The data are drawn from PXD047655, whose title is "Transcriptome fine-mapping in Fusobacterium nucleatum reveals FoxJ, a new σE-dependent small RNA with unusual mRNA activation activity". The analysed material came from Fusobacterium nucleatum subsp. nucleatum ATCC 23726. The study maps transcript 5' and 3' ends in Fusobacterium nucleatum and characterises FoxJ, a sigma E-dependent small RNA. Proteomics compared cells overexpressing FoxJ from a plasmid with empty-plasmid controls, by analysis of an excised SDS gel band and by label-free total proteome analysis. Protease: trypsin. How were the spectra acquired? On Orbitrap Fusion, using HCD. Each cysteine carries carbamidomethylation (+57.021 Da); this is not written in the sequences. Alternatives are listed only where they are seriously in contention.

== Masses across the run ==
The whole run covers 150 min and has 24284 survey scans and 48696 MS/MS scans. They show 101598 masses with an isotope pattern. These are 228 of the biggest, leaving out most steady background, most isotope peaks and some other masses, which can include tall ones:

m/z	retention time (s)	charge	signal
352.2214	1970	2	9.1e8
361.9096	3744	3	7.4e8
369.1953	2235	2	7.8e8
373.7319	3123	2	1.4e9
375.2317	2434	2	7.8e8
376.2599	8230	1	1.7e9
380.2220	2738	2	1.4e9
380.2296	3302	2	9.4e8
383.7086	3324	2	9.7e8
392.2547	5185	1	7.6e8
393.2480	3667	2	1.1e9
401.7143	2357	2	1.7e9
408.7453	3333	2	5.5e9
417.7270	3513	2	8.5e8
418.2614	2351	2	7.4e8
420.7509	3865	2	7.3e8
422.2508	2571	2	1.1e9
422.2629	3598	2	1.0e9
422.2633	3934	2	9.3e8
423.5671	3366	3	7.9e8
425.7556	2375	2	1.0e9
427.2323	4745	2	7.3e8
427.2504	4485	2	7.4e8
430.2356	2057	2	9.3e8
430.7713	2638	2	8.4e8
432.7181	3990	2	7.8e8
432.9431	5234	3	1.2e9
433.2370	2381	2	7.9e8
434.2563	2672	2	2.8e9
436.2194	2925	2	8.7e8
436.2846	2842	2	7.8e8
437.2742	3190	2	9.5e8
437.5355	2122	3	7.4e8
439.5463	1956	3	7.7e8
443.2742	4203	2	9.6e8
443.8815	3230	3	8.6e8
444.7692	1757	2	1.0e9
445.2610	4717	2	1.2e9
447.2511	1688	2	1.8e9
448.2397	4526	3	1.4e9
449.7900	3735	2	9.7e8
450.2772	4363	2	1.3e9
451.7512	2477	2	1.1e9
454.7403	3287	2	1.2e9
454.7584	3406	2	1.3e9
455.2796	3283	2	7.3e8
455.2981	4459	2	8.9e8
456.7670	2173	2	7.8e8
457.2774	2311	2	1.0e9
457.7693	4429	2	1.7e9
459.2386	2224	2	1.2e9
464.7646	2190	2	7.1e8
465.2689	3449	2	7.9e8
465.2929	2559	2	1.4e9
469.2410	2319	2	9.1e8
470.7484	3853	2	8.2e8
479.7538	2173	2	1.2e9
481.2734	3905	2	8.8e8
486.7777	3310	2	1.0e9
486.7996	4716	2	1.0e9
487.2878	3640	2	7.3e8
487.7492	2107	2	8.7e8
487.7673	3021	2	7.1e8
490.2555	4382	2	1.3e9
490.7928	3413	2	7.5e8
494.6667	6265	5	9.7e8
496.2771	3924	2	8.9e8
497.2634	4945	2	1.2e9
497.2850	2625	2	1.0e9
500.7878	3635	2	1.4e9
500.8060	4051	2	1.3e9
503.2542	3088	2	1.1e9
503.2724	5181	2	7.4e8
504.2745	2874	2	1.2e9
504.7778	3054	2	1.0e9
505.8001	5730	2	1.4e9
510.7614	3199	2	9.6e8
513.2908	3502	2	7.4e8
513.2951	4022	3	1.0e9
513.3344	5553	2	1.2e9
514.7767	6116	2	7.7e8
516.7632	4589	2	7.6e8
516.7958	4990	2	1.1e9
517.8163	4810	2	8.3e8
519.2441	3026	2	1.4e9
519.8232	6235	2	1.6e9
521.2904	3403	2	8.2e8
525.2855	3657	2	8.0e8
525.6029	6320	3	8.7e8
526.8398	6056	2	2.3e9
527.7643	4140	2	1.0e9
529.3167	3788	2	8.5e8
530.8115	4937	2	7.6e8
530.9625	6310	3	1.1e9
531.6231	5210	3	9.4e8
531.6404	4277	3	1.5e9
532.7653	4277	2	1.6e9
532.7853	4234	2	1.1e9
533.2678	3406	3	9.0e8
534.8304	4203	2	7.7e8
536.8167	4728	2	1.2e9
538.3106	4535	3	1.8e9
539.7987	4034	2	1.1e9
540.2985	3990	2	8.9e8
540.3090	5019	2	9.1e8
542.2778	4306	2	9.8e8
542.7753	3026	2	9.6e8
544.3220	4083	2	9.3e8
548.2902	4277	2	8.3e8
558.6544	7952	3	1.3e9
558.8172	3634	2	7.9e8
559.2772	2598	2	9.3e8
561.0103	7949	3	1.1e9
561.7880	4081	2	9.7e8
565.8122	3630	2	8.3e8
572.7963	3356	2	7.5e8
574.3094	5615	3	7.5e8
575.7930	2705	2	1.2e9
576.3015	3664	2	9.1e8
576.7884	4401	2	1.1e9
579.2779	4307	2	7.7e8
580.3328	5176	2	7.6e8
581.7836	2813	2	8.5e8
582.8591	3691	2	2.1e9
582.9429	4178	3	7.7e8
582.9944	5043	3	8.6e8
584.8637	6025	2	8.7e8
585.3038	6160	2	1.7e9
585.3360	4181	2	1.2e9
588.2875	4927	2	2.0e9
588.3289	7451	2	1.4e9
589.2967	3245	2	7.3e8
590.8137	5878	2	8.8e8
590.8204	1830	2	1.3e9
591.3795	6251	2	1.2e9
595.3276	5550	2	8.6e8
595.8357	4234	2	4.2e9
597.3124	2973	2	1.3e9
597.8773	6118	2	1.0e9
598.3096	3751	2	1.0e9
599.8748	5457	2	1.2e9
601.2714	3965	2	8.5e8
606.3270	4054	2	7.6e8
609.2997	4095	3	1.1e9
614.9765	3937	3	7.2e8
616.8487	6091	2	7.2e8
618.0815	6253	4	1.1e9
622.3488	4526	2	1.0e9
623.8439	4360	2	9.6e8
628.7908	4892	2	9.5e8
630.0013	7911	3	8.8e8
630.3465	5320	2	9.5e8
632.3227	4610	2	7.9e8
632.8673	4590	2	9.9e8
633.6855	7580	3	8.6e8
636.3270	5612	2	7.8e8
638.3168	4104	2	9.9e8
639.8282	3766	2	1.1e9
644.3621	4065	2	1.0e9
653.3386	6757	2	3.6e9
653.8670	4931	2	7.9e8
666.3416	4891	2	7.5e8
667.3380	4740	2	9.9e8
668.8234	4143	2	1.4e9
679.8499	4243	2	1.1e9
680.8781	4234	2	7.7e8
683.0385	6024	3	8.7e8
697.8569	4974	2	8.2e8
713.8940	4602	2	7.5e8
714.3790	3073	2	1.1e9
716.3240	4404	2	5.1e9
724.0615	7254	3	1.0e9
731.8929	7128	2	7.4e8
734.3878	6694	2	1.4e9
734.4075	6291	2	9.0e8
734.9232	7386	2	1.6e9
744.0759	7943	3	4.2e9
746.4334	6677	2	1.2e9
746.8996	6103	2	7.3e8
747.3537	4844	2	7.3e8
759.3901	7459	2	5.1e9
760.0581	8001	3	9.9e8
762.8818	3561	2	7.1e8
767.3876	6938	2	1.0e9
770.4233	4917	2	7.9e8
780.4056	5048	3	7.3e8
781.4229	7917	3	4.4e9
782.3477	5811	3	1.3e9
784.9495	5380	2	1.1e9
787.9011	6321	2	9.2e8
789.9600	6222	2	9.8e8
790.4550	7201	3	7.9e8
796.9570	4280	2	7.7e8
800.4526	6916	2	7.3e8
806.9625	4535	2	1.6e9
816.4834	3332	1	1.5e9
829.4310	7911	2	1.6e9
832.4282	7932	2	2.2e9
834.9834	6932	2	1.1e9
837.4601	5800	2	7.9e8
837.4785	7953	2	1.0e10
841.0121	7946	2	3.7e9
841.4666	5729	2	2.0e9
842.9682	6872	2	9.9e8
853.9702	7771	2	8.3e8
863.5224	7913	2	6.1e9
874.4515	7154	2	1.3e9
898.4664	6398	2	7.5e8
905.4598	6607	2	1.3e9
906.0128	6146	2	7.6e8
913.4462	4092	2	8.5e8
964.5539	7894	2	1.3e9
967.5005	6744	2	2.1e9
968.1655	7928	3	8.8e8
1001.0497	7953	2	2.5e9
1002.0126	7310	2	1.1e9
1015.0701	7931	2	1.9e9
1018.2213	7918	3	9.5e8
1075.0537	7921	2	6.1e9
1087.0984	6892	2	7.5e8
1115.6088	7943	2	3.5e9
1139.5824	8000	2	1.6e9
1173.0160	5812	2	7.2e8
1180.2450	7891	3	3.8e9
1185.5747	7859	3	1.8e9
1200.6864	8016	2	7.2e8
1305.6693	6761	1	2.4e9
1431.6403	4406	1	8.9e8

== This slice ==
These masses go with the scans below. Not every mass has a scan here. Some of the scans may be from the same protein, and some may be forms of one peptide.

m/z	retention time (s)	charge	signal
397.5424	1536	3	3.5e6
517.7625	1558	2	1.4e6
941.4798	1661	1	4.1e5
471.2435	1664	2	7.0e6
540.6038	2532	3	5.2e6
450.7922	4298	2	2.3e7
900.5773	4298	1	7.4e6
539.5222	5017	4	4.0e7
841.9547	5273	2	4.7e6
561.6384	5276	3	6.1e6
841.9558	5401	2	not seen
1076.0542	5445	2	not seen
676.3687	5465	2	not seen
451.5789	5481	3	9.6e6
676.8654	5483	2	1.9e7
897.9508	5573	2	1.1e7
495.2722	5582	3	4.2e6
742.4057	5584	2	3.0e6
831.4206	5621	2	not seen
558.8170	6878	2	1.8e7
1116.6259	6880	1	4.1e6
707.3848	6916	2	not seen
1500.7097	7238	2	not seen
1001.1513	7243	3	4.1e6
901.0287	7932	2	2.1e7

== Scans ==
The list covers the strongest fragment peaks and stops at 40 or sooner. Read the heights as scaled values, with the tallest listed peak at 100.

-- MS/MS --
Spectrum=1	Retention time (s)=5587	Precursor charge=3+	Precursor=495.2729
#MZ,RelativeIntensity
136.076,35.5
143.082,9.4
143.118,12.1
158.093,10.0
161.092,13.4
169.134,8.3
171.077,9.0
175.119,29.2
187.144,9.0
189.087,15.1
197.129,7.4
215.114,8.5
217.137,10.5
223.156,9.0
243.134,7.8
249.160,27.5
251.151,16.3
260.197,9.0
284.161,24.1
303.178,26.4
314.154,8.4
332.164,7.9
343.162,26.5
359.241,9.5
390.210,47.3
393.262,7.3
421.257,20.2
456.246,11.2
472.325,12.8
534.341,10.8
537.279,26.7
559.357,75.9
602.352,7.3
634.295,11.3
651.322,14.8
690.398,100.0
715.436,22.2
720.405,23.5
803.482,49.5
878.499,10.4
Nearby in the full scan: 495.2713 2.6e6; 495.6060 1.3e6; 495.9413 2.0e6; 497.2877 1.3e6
Putative peptide: GLIHIGEINFSAGR
Match confidence: 99%
Interpreted peaks:
390.210 y4
175.119 y1
537.279 y5
303.178 y3
720.405 b7
421.257 b4
651.322 y6
143.118 a2
634.295 y6-NH3
534.341 b5
158.093 y1-NH3
215.114 y2-NH3
393.262 a4

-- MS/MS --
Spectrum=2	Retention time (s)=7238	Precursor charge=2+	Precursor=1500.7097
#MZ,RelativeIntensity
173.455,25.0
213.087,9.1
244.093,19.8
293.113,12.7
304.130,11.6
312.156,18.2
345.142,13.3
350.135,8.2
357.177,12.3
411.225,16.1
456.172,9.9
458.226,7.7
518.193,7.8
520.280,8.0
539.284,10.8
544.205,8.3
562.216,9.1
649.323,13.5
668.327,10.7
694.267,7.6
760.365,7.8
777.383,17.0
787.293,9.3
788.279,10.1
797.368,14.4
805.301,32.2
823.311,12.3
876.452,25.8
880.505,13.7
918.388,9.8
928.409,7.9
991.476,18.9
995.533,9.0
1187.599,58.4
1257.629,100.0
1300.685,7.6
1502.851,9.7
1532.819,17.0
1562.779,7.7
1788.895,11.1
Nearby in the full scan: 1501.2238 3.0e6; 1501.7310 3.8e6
Putative peptide: EGYETNEIYLGGLSSSLPVDVQEEMLK
Match confidence: 90%
Interpreted peaks:
1187.599 y10
805.301 b7-H2O
876.452 y7
991.476 y8
312.156 internal-PVD
777.383 y6
411.225 internal-PVDV
649.323 y5
345.142 internal-ETN
823.311 b7
357.177 internal-NEI
1788.895 y17
539.284 internal-PVDVQ
668.327 internal-PVDVQE
918.388 b8-H2O
562.216 b5-H2O
350.135 b3
520.280 y4
518.193 internal-QEEM
458.226 internal-TNEI
694.267 b6
1300.685 y11

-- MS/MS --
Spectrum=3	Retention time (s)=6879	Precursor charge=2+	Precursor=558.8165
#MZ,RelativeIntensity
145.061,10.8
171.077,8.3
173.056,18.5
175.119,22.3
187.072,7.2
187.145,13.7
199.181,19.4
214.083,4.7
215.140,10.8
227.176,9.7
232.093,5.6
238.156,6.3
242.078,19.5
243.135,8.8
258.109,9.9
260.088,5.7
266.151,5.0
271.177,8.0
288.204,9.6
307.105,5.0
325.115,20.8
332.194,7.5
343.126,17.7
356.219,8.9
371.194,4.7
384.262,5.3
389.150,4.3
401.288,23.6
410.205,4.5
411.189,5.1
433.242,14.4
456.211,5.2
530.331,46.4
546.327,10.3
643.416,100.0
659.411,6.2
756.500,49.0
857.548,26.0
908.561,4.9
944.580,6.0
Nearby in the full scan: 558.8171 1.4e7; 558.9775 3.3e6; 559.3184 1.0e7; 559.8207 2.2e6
Putative peptide: DGSTLLELLR
Match confidence: 99%
Interpreted peaks:
643.416 y5
756.500 y6
530.331 y4
857.548 y7
401.288 y3
175.119 y1
242.078 b3-H2O
199.181 internal-LL-CO
173.056 b2
343.126 b4-H2O
187.145 internal-TL-CO
145.061 a2
215.140 internal-TL
227.176 internal-LL
288.204 y2
356.219 internal-LLE
243.135 internal-LE
271.177 y2-NH3
944.580 y8
260.088 b3
232.093 a3
384.262 y3-NH3
456.211 b5-H2O

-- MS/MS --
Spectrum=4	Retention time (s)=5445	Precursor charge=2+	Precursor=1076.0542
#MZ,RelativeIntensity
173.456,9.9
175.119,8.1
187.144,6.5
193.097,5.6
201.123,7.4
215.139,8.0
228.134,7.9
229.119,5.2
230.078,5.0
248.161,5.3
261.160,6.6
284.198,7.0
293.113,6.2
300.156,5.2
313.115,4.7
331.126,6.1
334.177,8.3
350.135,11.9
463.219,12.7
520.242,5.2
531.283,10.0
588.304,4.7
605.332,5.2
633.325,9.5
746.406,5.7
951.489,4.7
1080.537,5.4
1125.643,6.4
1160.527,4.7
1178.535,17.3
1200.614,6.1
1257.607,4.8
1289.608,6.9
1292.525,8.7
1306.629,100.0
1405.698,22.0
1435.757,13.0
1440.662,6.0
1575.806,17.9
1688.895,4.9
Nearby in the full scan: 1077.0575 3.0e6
Putative peptide: LGYELGLVPEEEYQRVEK
Match confidence: 90%
Interpreted peaks:
1306.629 y10
1405.698 y11
1575.806 y13
463.219 b4
350.135 internal-GYE
633.325 b6
334.177 b3
201.123 internal-VE-CO
284.198 internal-LGL
1289.608 y10-NH3
293.113 internal-YE
1200.614 b11
746.406 b7
1080.537 y8
229.119 internal-VE
605.332 a6
300.156 internal-ELG
1688.895 y14
951.489 y7

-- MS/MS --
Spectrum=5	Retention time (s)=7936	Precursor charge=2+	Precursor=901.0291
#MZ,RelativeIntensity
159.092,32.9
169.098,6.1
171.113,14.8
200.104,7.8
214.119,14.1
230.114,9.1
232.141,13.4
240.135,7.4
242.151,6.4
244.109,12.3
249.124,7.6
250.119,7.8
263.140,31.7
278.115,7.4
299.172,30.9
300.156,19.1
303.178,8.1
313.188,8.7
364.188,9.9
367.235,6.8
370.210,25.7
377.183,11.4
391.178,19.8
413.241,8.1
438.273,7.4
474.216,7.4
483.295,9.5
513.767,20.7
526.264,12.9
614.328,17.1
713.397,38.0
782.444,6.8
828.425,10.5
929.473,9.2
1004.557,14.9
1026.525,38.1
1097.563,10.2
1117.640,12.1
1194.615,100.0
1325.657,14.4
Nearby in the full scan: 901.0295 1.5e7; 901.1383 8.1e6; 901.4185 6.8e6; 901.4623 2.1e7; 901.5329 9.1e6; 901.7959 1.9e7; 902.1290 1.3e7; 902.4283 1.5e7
Putative peptide: ISGVSPADIQAILIYLK
Match confidence: 60%
Interpreted peaks:
240.135 b3-H2O

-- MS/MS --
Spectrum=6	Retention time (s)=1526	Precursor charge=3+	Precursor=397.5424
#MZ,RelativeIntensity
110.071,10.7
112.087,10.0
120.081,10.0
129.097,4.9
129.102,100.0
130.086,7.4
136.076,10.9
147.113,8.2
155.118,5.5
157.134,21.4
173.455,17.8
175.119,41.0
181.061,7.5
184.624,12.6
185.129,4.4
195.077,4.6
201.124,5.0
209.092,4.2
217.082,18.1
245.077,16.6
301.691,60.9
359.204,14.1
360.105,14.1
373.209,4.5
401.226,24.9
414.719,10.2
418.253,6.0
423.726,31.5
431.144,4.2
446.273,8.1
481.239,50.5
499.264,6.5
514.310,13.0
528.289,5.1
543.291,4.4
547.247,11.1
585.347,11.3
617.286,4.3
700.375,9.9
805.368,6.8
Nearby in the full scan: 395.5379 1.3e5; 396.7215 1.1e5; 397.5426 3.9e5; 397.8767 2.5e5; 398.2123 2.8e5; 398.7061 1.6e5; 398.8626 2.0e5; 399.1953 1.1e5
Putative peptide: TKDEDALSRR
Match confidence: 99%
Interpreted peaks:
301.691 y5++
481.239 y8++
175.119 y1
423.726 y7++
401.226 y3-NH3
157.134 internal-AL-CO
217.082 internal-DE-CO
245.077 internal-DE
359.204 y6++
360.105 internal-DED
514.310 y4-NH3
585.347 y5-NH3
414.719 y7-H2O++
112.087 immonium R-NH3
700.375 y6-NH3
418.253 y3
201.124 internal-LS
185.129 internal-AL
431.144 internal-DEDA

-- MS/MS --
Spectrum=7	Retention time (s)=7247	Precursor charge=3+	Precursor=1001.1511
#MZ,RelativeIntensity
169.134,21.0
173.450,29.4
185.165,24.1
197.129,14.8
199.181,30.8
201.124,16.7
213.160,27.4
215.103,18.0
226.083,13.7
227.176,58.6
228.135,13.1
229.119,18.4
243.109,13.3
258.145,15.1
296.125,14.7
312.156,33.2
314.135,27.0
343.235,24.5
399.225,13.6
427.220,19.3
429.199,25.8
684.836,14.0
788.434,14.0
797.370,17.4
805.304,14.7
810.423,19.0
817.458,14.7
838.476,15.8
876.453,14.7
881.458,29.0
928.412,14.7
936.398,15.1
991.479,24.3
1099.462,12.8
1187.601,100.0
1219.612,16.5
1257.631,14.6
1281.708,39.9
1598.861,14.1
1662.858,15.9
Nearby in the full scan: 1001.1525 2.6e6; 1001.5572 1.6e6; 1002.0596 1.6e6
Putative peptide: EGYETNEIYLGGLSSSLPVDVQEEMLK isolated at M+1
Match confidence: 60%
Interpreted peaks:
1187.601 y10
312.156 internal-PVD
991.479 y8
258.145 internal-GLS
936.398 b8
805.304 b7-H2O
876.453 y7
228.135 internal-LGG
1099.462 b9

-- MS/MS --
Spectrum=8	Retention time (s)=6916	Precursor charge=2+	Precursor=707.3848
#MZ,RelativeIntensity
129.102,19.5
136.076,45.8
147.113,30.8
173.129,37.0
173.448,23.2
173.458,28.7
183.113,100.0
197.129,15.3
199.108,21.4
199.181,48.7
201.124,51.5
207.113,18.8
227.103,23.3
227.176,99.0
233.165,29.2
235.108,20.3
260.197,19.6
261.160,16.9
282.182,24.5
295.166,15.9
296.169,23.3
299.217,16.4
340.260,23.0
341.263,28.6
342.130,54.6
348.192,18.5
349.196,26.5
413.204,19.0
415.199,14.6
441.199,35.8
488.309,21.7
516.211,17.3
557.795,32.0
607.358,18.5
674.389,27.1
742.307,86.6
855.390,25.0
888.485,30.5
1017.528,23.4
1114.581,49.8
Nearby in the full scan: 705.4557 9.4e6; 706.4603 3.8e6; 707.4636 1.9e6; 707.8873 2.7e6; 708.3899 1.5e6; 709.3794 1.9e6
Putative peptide: VTVPEDVWDIIK
Match confidence: 99%
Interpreted peaks:
183.113 b2-H2O
742.307 internal-PEDVWD
342.130 internal-PED
201.124 b2
1114.581 y9
173.129 a2
441.199 internal-VPED
557.795 y9++
147.113 y1
888.485 y7
674.389 y5
282.182 b3-H2O
1017.528 y8
488.309 y4
260.197 y2
129.102 y1-H2O
516.211 internal-DVWD
415.199 internal-WDI

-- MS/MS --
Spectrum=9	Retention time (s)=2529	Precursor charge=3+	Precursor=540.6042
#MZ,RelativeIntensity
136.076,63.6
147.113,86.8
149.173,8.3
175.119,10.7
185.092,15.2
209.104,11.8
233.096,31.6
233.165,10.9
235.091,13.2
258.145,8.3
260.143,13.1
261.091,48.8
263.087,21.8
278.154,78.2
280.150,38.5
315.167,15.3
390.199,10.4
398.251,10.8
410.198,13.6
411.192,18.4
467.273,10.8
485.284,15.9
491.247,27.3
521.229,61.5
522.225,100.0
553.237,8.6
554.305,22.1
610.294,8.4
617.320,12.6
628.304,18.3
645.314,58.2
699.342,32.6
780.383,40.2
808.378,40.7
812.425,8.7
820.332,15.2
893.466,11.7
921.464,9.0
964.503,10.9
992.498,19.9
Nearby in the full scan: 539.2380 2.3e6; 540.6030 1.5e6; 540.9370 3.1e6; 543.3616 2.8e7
Putative peptide: RQISCYIAHTNEK
Match confidence: 99%
Interpreted peaks:
147.113 y1
136.076 immonium Y
645.314 b5
808.378 b6
780.383 a6
699.342 y6
491.247 y4
992.498 b8
628.304 y5
485.284 b4
617.320 a5
209.104 internal-AH
893.466 a7
964.503 a8
467.273 b4-H2O
398.251 b3
390.199 y3
921.464 b7
812.425 y7
610.294 y5-H2O
258.145 y2-H2O

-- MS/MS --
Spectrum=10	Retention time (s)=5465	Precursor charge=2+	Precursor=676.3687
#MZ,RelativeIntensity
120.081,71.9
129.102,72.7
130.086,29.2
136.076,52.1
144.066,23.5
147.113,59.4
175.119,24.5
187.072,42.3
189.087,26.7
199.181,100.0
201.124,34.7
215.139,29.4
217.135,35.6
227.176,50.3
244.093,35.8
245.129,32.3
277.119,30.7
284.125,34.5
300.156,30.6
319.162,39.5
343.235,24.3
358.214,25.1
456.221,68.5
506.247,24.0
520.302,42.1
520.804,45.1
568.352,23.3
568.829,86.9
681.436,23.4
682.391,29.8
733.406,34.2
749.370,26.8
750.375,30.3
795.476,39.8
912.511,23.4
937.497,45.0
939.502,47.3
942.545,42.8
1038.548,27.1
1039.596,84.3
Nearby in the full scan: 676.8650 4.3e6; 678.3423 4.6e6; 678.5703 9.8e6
Putative peptide: NTPPFLLLHGDK
Match confidence: 90%
Interpreted peaks:
568.829 y10++
1039.596 y9
129.102 y1-H2O
120.081 immonium F
456.221 y4
147.113 y1
520.804 y9++ M+1
942.545 y8
520.302 y9++
795.476 y7
319.162 y3
682.391 y6
130.086 y1-NH3
358.214 internal-PFL
681.436 internal-PPFLLL
568.352 internal-PPFLL

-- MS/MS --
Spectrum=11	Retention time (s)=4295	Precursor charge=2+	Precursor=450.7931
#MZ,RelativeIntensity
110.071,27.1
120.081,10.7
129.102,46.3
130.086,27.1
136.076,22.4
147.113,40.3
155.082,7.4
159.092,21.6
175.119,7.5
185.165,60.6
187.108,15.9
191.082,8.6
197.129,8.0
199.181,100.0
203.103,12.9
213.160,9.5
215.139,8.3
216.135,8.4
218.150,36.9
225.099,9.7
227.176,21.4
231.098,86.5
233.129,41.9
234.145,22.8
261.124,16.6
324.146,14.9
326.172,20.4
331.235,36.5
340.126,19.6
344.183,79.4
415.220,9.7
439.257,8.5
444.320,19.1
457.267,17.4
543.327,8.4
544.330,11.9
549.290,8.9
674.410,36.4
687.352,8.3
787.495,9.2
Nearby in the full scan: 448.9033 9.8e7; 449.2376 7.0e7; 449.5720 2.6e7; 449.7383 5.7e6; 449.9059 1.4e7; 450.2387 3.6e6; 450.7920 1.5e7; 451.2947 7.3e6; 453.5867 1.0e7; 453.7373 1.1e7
Putative peptide: IITEILAK
Match confidence: 99%
Interpreted peaks:
199.181 a2
344.183 internal-ITE
129.102 y1-H2O
147.113 y1
218.150 y2
331.235 y3
674.410 y6
130.086 y1-NH3
227.176 b2
326.172 internal-ITE-H2O
444.320 y4
457.267 b4
787.495 y7
439.257 b4-H2O

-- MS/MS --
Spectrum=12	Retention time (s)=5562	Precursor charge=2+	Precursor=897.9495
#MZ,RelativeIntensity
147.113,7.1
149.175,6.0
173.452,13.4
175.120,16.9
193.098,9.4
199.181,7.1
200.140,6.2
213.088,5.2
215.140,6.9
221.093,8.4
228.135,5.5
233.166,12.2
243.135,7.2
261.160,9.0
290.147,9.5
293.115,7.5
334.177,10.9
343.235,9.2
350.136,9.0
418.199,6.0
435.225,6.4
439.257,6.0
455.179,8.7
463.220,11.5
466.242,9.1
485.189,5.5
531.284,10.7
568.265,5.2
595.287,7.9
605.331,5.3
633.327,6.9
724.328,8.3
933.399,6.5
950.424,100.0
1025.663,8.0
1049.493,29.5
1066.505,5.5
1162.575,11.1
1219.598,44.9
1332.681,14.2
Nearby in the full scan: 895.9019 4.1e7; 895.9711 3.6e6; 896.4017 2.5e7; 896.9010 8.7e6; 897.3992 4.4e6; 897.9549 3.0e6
Relative to scan 4, this peptide measures about 356.21 Da lighter. The peaks in common include scan 4's b3, b4 and b6. Shifted by that mass: that scan's y7 to 595.287 (y4 here), y8 to 724.328 (y5 here), y10 to 950.424 (y7 here), y11 to 1049.493 (y8 here), y13 to 1219.598 (y10 here).
Putative peptide: LGYELGLVPEEEYQR
Match confidence: 99%
Interpreted peaks:
950.424 y7
1219.598 y10
1049.493 y8
175.120 y1
1332.681 y11
463.220 b4
1162.575 y9
334.177 b3
193.098 internal-GY-CO
466.242 y3
350.136 internal-GYE
221.093 internal-GY
724.328 y5
595.287 y4
293.115 internal-YE
243.135 internal-EL
215.140 internal-EL-CO
633.327 b6
933.399 y7-NH3
435.225 a4
439.257 internal-LVPE
485.189 internal-PEEE
605.331 a6

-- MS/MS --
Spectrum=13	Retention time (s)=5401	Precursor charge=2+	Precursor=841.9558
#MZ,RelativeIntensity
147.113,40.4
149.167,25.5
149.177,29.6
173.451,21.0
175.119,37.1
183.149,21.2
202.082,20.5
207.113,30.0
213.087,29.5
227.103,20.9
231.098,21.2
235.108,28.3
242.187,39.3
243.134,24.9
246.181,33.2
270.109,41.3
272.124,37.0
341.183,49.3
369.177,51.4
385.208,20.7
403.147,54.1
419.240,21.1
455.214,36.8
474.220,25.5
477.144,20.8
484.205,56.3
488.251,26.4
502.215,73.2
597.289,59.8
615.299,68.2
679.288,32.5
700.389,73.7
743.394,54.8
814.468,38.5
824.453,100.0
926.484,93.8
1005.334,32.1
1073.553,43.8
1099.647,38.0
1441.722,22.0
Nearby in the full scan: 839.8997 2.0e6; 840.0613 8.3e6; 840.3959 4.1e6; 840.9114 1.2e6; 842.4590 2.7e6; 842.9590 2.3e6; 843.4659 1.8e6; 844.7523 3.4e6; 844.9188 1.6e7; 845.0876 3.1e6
Putative peptide: KIPN(deam)GVFPEPLEDVK
Match confidence: 70%
Interpreted peaks:
926.484 y8
700.389 y6
369.177 internal-PN(deam)GV
1073.553 y9
270.109 internal-PN(deam)G
147.113 y1
242.187 b2
272.124 internal-N(deam)GV
455.214 internal-PLED
246.181 y2
1441.722 y13

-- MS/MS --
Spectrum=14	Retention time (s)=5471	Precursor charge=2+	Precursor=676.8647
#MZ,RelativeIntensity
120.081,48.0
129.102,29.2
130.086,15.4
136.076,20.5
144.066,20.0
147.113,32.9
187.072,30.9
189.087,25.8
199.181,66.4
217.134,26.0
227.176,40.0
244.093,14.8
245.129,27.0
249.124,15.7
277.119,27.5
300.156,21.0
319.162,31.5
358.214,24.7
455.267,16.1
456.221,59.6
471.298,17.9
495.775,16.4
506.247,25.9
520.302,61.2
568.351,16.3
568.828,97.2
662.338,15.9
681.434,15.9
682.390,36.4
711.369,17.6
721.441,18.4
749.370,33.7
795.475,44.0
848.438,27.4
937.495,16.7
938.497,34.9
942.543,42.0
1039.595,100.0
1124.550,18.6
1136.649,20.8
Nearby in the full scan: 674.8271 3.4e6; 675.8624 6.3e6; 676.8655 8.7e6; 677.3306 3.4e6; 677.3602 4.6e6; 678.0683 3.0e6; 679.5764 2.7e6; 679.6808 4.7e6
Putative peptide: DTPPFLLLHGDK
Match confidence: 99%
Interpreted peaks:
1039.595 y9
568.828 y10++
199.181 internal-LL-CO
520.302 y9++
456.221 y4
120.081 immonium F
795.475 y7
942.543 y8
227.176 internal-LL
682.390 y6
147.113 y1
319.162 y3
129.102 y1-H2O
245.129 internal-PF
217.134 internal-PF-CO
189.087 a2
358.214 internal-PFL
1136.649 y10
721.441 internal-PFLLLH
471.298 internal-PFLL
568.351 internal-PPFLL
455.267 internal-PPFL
681.434 internal-PPFLLL
130.086 y1-NH3

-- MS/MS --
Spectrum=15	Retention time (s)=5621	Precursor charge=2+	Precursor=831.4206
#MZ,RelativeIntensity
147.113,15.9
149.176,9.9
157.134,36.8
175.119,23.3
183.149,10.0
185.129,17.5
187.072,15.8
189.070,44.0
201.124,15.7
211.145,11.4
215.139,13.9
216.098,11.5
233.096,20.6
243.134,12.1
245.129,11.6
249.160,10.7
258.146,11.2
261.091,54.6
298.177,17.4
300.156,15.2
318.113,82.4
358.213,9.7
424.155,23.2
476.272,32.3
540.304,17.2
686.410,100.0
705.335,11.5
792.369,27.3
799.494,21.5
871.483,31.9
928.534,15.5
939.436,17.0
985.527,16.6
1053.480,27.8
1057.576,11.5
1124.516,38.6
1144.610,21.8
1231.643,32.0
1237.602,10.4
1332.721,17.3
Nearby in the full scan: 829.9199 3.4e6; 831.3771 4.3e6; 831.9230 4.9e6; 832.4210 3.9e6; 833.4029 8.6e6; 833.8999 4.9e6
Putative peptide: MGELSSEELPLSLEK
Match confidence: 99%
Interpreted peaks:
686.410 y6
318.113 b3
189.070 b2
476.272 y4
1231.643 y11
1144.610 y10
799.494 y7
298.177 internal-PLS
540.304 internal-PLSLE
147.113 y1
187.072 internal-GE
201.124 internal-LS
928.534 y8
300.156 internal-GEL
215.139 internal-EL-CO
243.134 internal-EL
1057.576 y9
211.145 internal-LP
258.146 y2-H2O
183.149 internal-LP-CO

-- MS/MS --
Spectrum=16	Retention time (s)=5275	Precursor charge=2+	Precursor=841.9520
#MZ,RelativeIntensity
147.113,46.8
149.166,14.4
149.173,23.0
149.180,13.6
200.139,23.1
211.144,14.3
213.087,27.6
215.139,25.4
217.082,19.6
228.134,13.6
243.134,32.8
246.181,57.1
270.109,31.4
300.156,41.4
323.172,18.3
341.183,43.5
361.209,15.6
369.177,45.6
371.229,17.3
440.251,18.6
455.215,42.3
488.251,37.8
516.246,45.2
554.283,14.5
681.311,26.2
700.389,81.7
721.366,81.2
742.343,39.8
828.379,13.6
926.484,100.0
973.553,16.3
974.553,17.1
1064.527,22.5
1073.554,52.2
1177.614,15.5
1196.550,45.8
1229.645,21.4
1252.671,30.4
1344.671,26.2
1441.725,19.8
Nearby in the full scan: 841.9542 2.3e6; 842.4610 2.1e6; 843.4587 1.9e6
Putative peptide: KIPN(deam)GVFPEPLEDVK
Match confidence: 99%
Interpreted peaks:
926.484 y8
700.389 y6
721.366 y13++
246.181 y2
1073.554 y9
147.113 y1
369.177 internal-PN(deam)GV
516.246 internal-PN(deam)GVF
455.215 internal-PLED
270.109 internal-PN(deam)G
681.311 internal-PEPLED
1344.671 y12
1229.645 y11
1441.725 y13
361.209 y3
554.283 internal-PLEDV

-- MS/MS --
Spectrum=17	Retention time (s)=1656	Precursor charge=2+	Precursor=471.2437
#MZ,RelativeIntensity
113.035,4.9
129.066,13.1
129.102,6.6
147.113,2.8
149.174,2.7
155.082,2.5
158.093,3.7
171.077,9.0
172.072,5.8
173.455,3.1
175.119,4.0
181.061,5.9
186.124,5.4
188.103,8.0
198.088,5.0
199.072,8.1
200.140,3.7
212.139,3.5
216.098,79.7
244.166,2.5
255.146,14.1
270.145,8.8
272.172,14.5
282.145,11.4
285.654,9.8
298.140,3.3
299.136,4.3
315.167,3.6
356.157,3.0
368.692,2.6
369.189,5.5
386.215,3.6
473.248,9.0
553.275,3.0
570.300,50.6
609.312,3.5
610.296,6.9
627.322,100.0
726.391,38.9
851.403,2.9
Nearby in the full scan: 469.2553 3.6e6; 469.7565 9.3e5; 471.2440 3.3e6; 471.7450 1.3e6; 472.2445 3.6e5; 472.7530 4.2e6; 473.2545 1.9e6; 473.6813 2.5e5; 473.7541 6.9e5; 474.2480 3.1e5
Putative peptide: TNVGPSNPR
Match confidence: 99%
Interpreted peaks:
627.322 y6
216.098 b2
570.300 y5
726.391 y7
272.172 y2
255.146 y2-NH3
285.654 y5++
473.248 y4
199.072 b2-NH3
188.103 a2
610.296 y6-NH3
369.189 y3-NH3
198.088 b2-H2O
299.136 internal-PSN
175.119 y1
158.093 y1-NH3
315.167 b3
386.215 y3
609.312 y6-H2O
298.140 b3-NH3
356.157 internal-GPSN
553.275 y5-NH3
155.082 internal-GP

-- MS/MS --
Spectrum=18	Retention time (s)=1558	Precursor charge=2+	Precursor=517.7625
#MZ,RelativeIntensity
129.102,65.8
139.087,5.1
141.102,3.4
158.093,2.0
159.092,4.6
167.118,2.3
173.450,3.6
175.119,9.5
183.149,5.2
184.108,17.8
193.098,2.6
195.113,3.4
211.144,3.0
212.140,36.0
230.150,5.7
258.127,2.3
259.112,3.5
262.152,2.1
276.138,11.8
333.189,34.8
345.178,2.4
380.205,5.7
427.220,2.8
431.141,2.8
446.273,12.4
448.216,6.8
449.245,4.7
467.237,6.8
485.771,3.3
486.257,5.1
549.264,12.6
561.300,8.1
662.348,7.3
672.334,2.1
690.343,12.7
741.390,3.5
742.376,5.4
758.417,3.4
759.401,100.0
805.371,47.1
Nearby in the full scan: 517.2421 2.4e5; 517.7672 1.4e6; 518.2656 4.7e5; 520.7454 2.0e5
Putative peptide: TKDEDALSR
Match confidence: 90%
Interpreted peaks:
805.371 y7
212.140 b2-H2O
690.343 y6
446.273 y4
175.119 y1
561.300 y5
467.237 y8++
230.150 b2
431.141 internal-DEDA
345.178 b3
262.152 y2
672.334 y6-H2O
158.093 y1-NH3

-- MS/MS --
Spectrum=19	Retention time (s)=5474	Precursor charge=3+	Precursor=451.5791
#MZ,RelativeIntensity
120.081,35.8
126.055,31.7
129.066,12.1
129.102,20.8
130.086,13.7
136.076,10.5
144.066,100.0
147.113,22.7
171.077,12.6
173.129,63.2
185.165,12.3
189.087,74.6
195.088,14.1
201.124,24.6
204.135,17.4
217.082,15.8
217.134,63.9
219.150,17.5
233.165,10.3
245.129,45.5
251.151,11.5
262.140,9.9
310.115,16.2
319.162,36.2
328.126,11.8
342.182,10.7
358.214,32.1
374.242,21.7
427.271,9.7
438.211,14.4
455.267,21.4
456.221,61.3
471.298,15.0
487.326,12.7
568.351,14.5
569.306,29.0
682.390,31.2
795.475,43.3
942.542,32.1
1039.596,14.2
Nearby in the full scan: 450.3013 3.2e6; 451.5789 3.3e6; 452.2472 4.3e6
Same neutral mass as scan 14, at another charge and at about the same time. The peaks in common include that scan's y1, y3, y4, y6, y7, y8 and y9.
Putative peptide: DTPPFLLLHGDK
Match confidence: 99%
Interpreted peaks:
189.087 a2
217.134 internal-PF-CO
456.221 y4
245.129 internal-PF
795.475 y7
319.162 y3
120.081 immonium F
942.542 y8
358.214 internal-PFL
682.390 y6
569.306 y5
147.113 y1
374.242 internal-FLL
455.267 internal-PPFL
129.102 y1-H2O
310.115 internal-HGD
217.082 b2
471.298 internal-PFLL
568.351 internal-PPFLL
438.211 y4-H2O
1039.596 y9
195.088 internal-HG
130.086 y1-NH3
487.326 internal-FLLL
251.151 internal-LH
342.182 internal-PPF
262.140 y2

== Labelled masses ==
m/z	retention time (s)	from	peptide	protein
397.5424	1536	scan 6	TKDEDALSRR	mnmG2
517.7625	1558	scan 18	TKDEDALSR	mnmG2
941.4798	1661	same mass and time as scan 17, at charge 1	TNVGPSNPR	mnmG2
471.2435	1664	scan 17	TNVGPSNPR	mnmG2
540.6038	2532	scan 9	RQISCYIAHTNEK	mnmG2
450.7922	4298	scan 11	IITEILAK	mnmG2
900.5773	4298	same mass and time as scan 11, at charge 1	IITEILAK	mnmG2
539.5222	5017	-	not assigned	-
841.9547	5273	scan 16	KIPN(deam)GVFPEPLEDVK	BD-FAE-like domain-containing protein (D5RCC1)
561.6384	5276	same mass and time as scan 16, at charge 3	KIPN(deam)GVFPEPLEDVK	BD-FAE-like domain-containing protein (D5RCC1)
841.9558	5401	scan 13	KIPN(deam)GVFPEPLEDVK (uncertain)	BD-FAE-like domain-containing protein (D5RCC1), if the peptide is right
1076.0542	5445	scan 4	LGYELGLVPEEEYQRVEK	mnmG2
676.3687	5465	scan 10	NTPPFLLLHGDK	a variant or close relative of BD-FAE-like domain-containing protein (D5RCC1)
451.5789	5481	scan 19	DTPPFLLLHGDK	BD-FAE-like domain-containing protein (D5RCC1)
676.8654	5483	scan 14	DTPPFLLLHGDK	BD-FAE-like domain-containing protein (D5RCC1)
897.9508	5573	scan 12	LGYELGLVPEEEYQR	mnmG2
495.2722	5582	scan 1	GLIHIGEINFSAGR	mnmG2
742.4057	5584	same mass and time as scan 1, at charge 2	GLIHIGEINFSAGR	mnmG2
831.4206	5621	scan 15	MGELSSEELPLSLEK	mnmG2
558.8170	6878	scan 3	DGSTLLELLR	mnmG2
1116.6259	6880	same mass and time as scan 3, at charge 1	DGSTLLELLR	mnmG2
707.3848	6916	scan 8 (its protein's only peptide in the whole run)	VTVPEDVWDIIK	Uncharacterized protein (D5RAA7) (rests on one peptide)
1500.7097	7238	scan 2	EGYETNEIYLGGLSSSLPVDVQEEMLK	mnmG2
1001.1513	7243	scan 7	EGYETNEIYLGGLSSSLPVDVQEEMLK isolated at M+1 (uncertain)	mnmG2, if the peptide is right
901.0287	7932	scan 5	ISGVSPADIQAILIYLK (uncertain)	mnmG2, if the peptide is right

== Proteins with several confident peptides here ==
- Scans 1, 2, 3, 4, 6, 9, 11, 12, 15, 17 and 18: 11 peptides of tRNA uridine 5-carboxymethylaminomethyl modification enzyme MnmG 2 (mnmG2, Q8RI88). These scans cover residues 162-190, 233-254, 304-330, 455-472, 479-495 and 510-519 of its 633 residues. Scans 5 and 7 may belong here too.
- Scans 10, 14, 16 and 19: 3 peptides of BD-FAE-like domain-containing protein (HMPREF0397_0856, D5RCC1) or of its close relatives. Scan 13 may belong here too.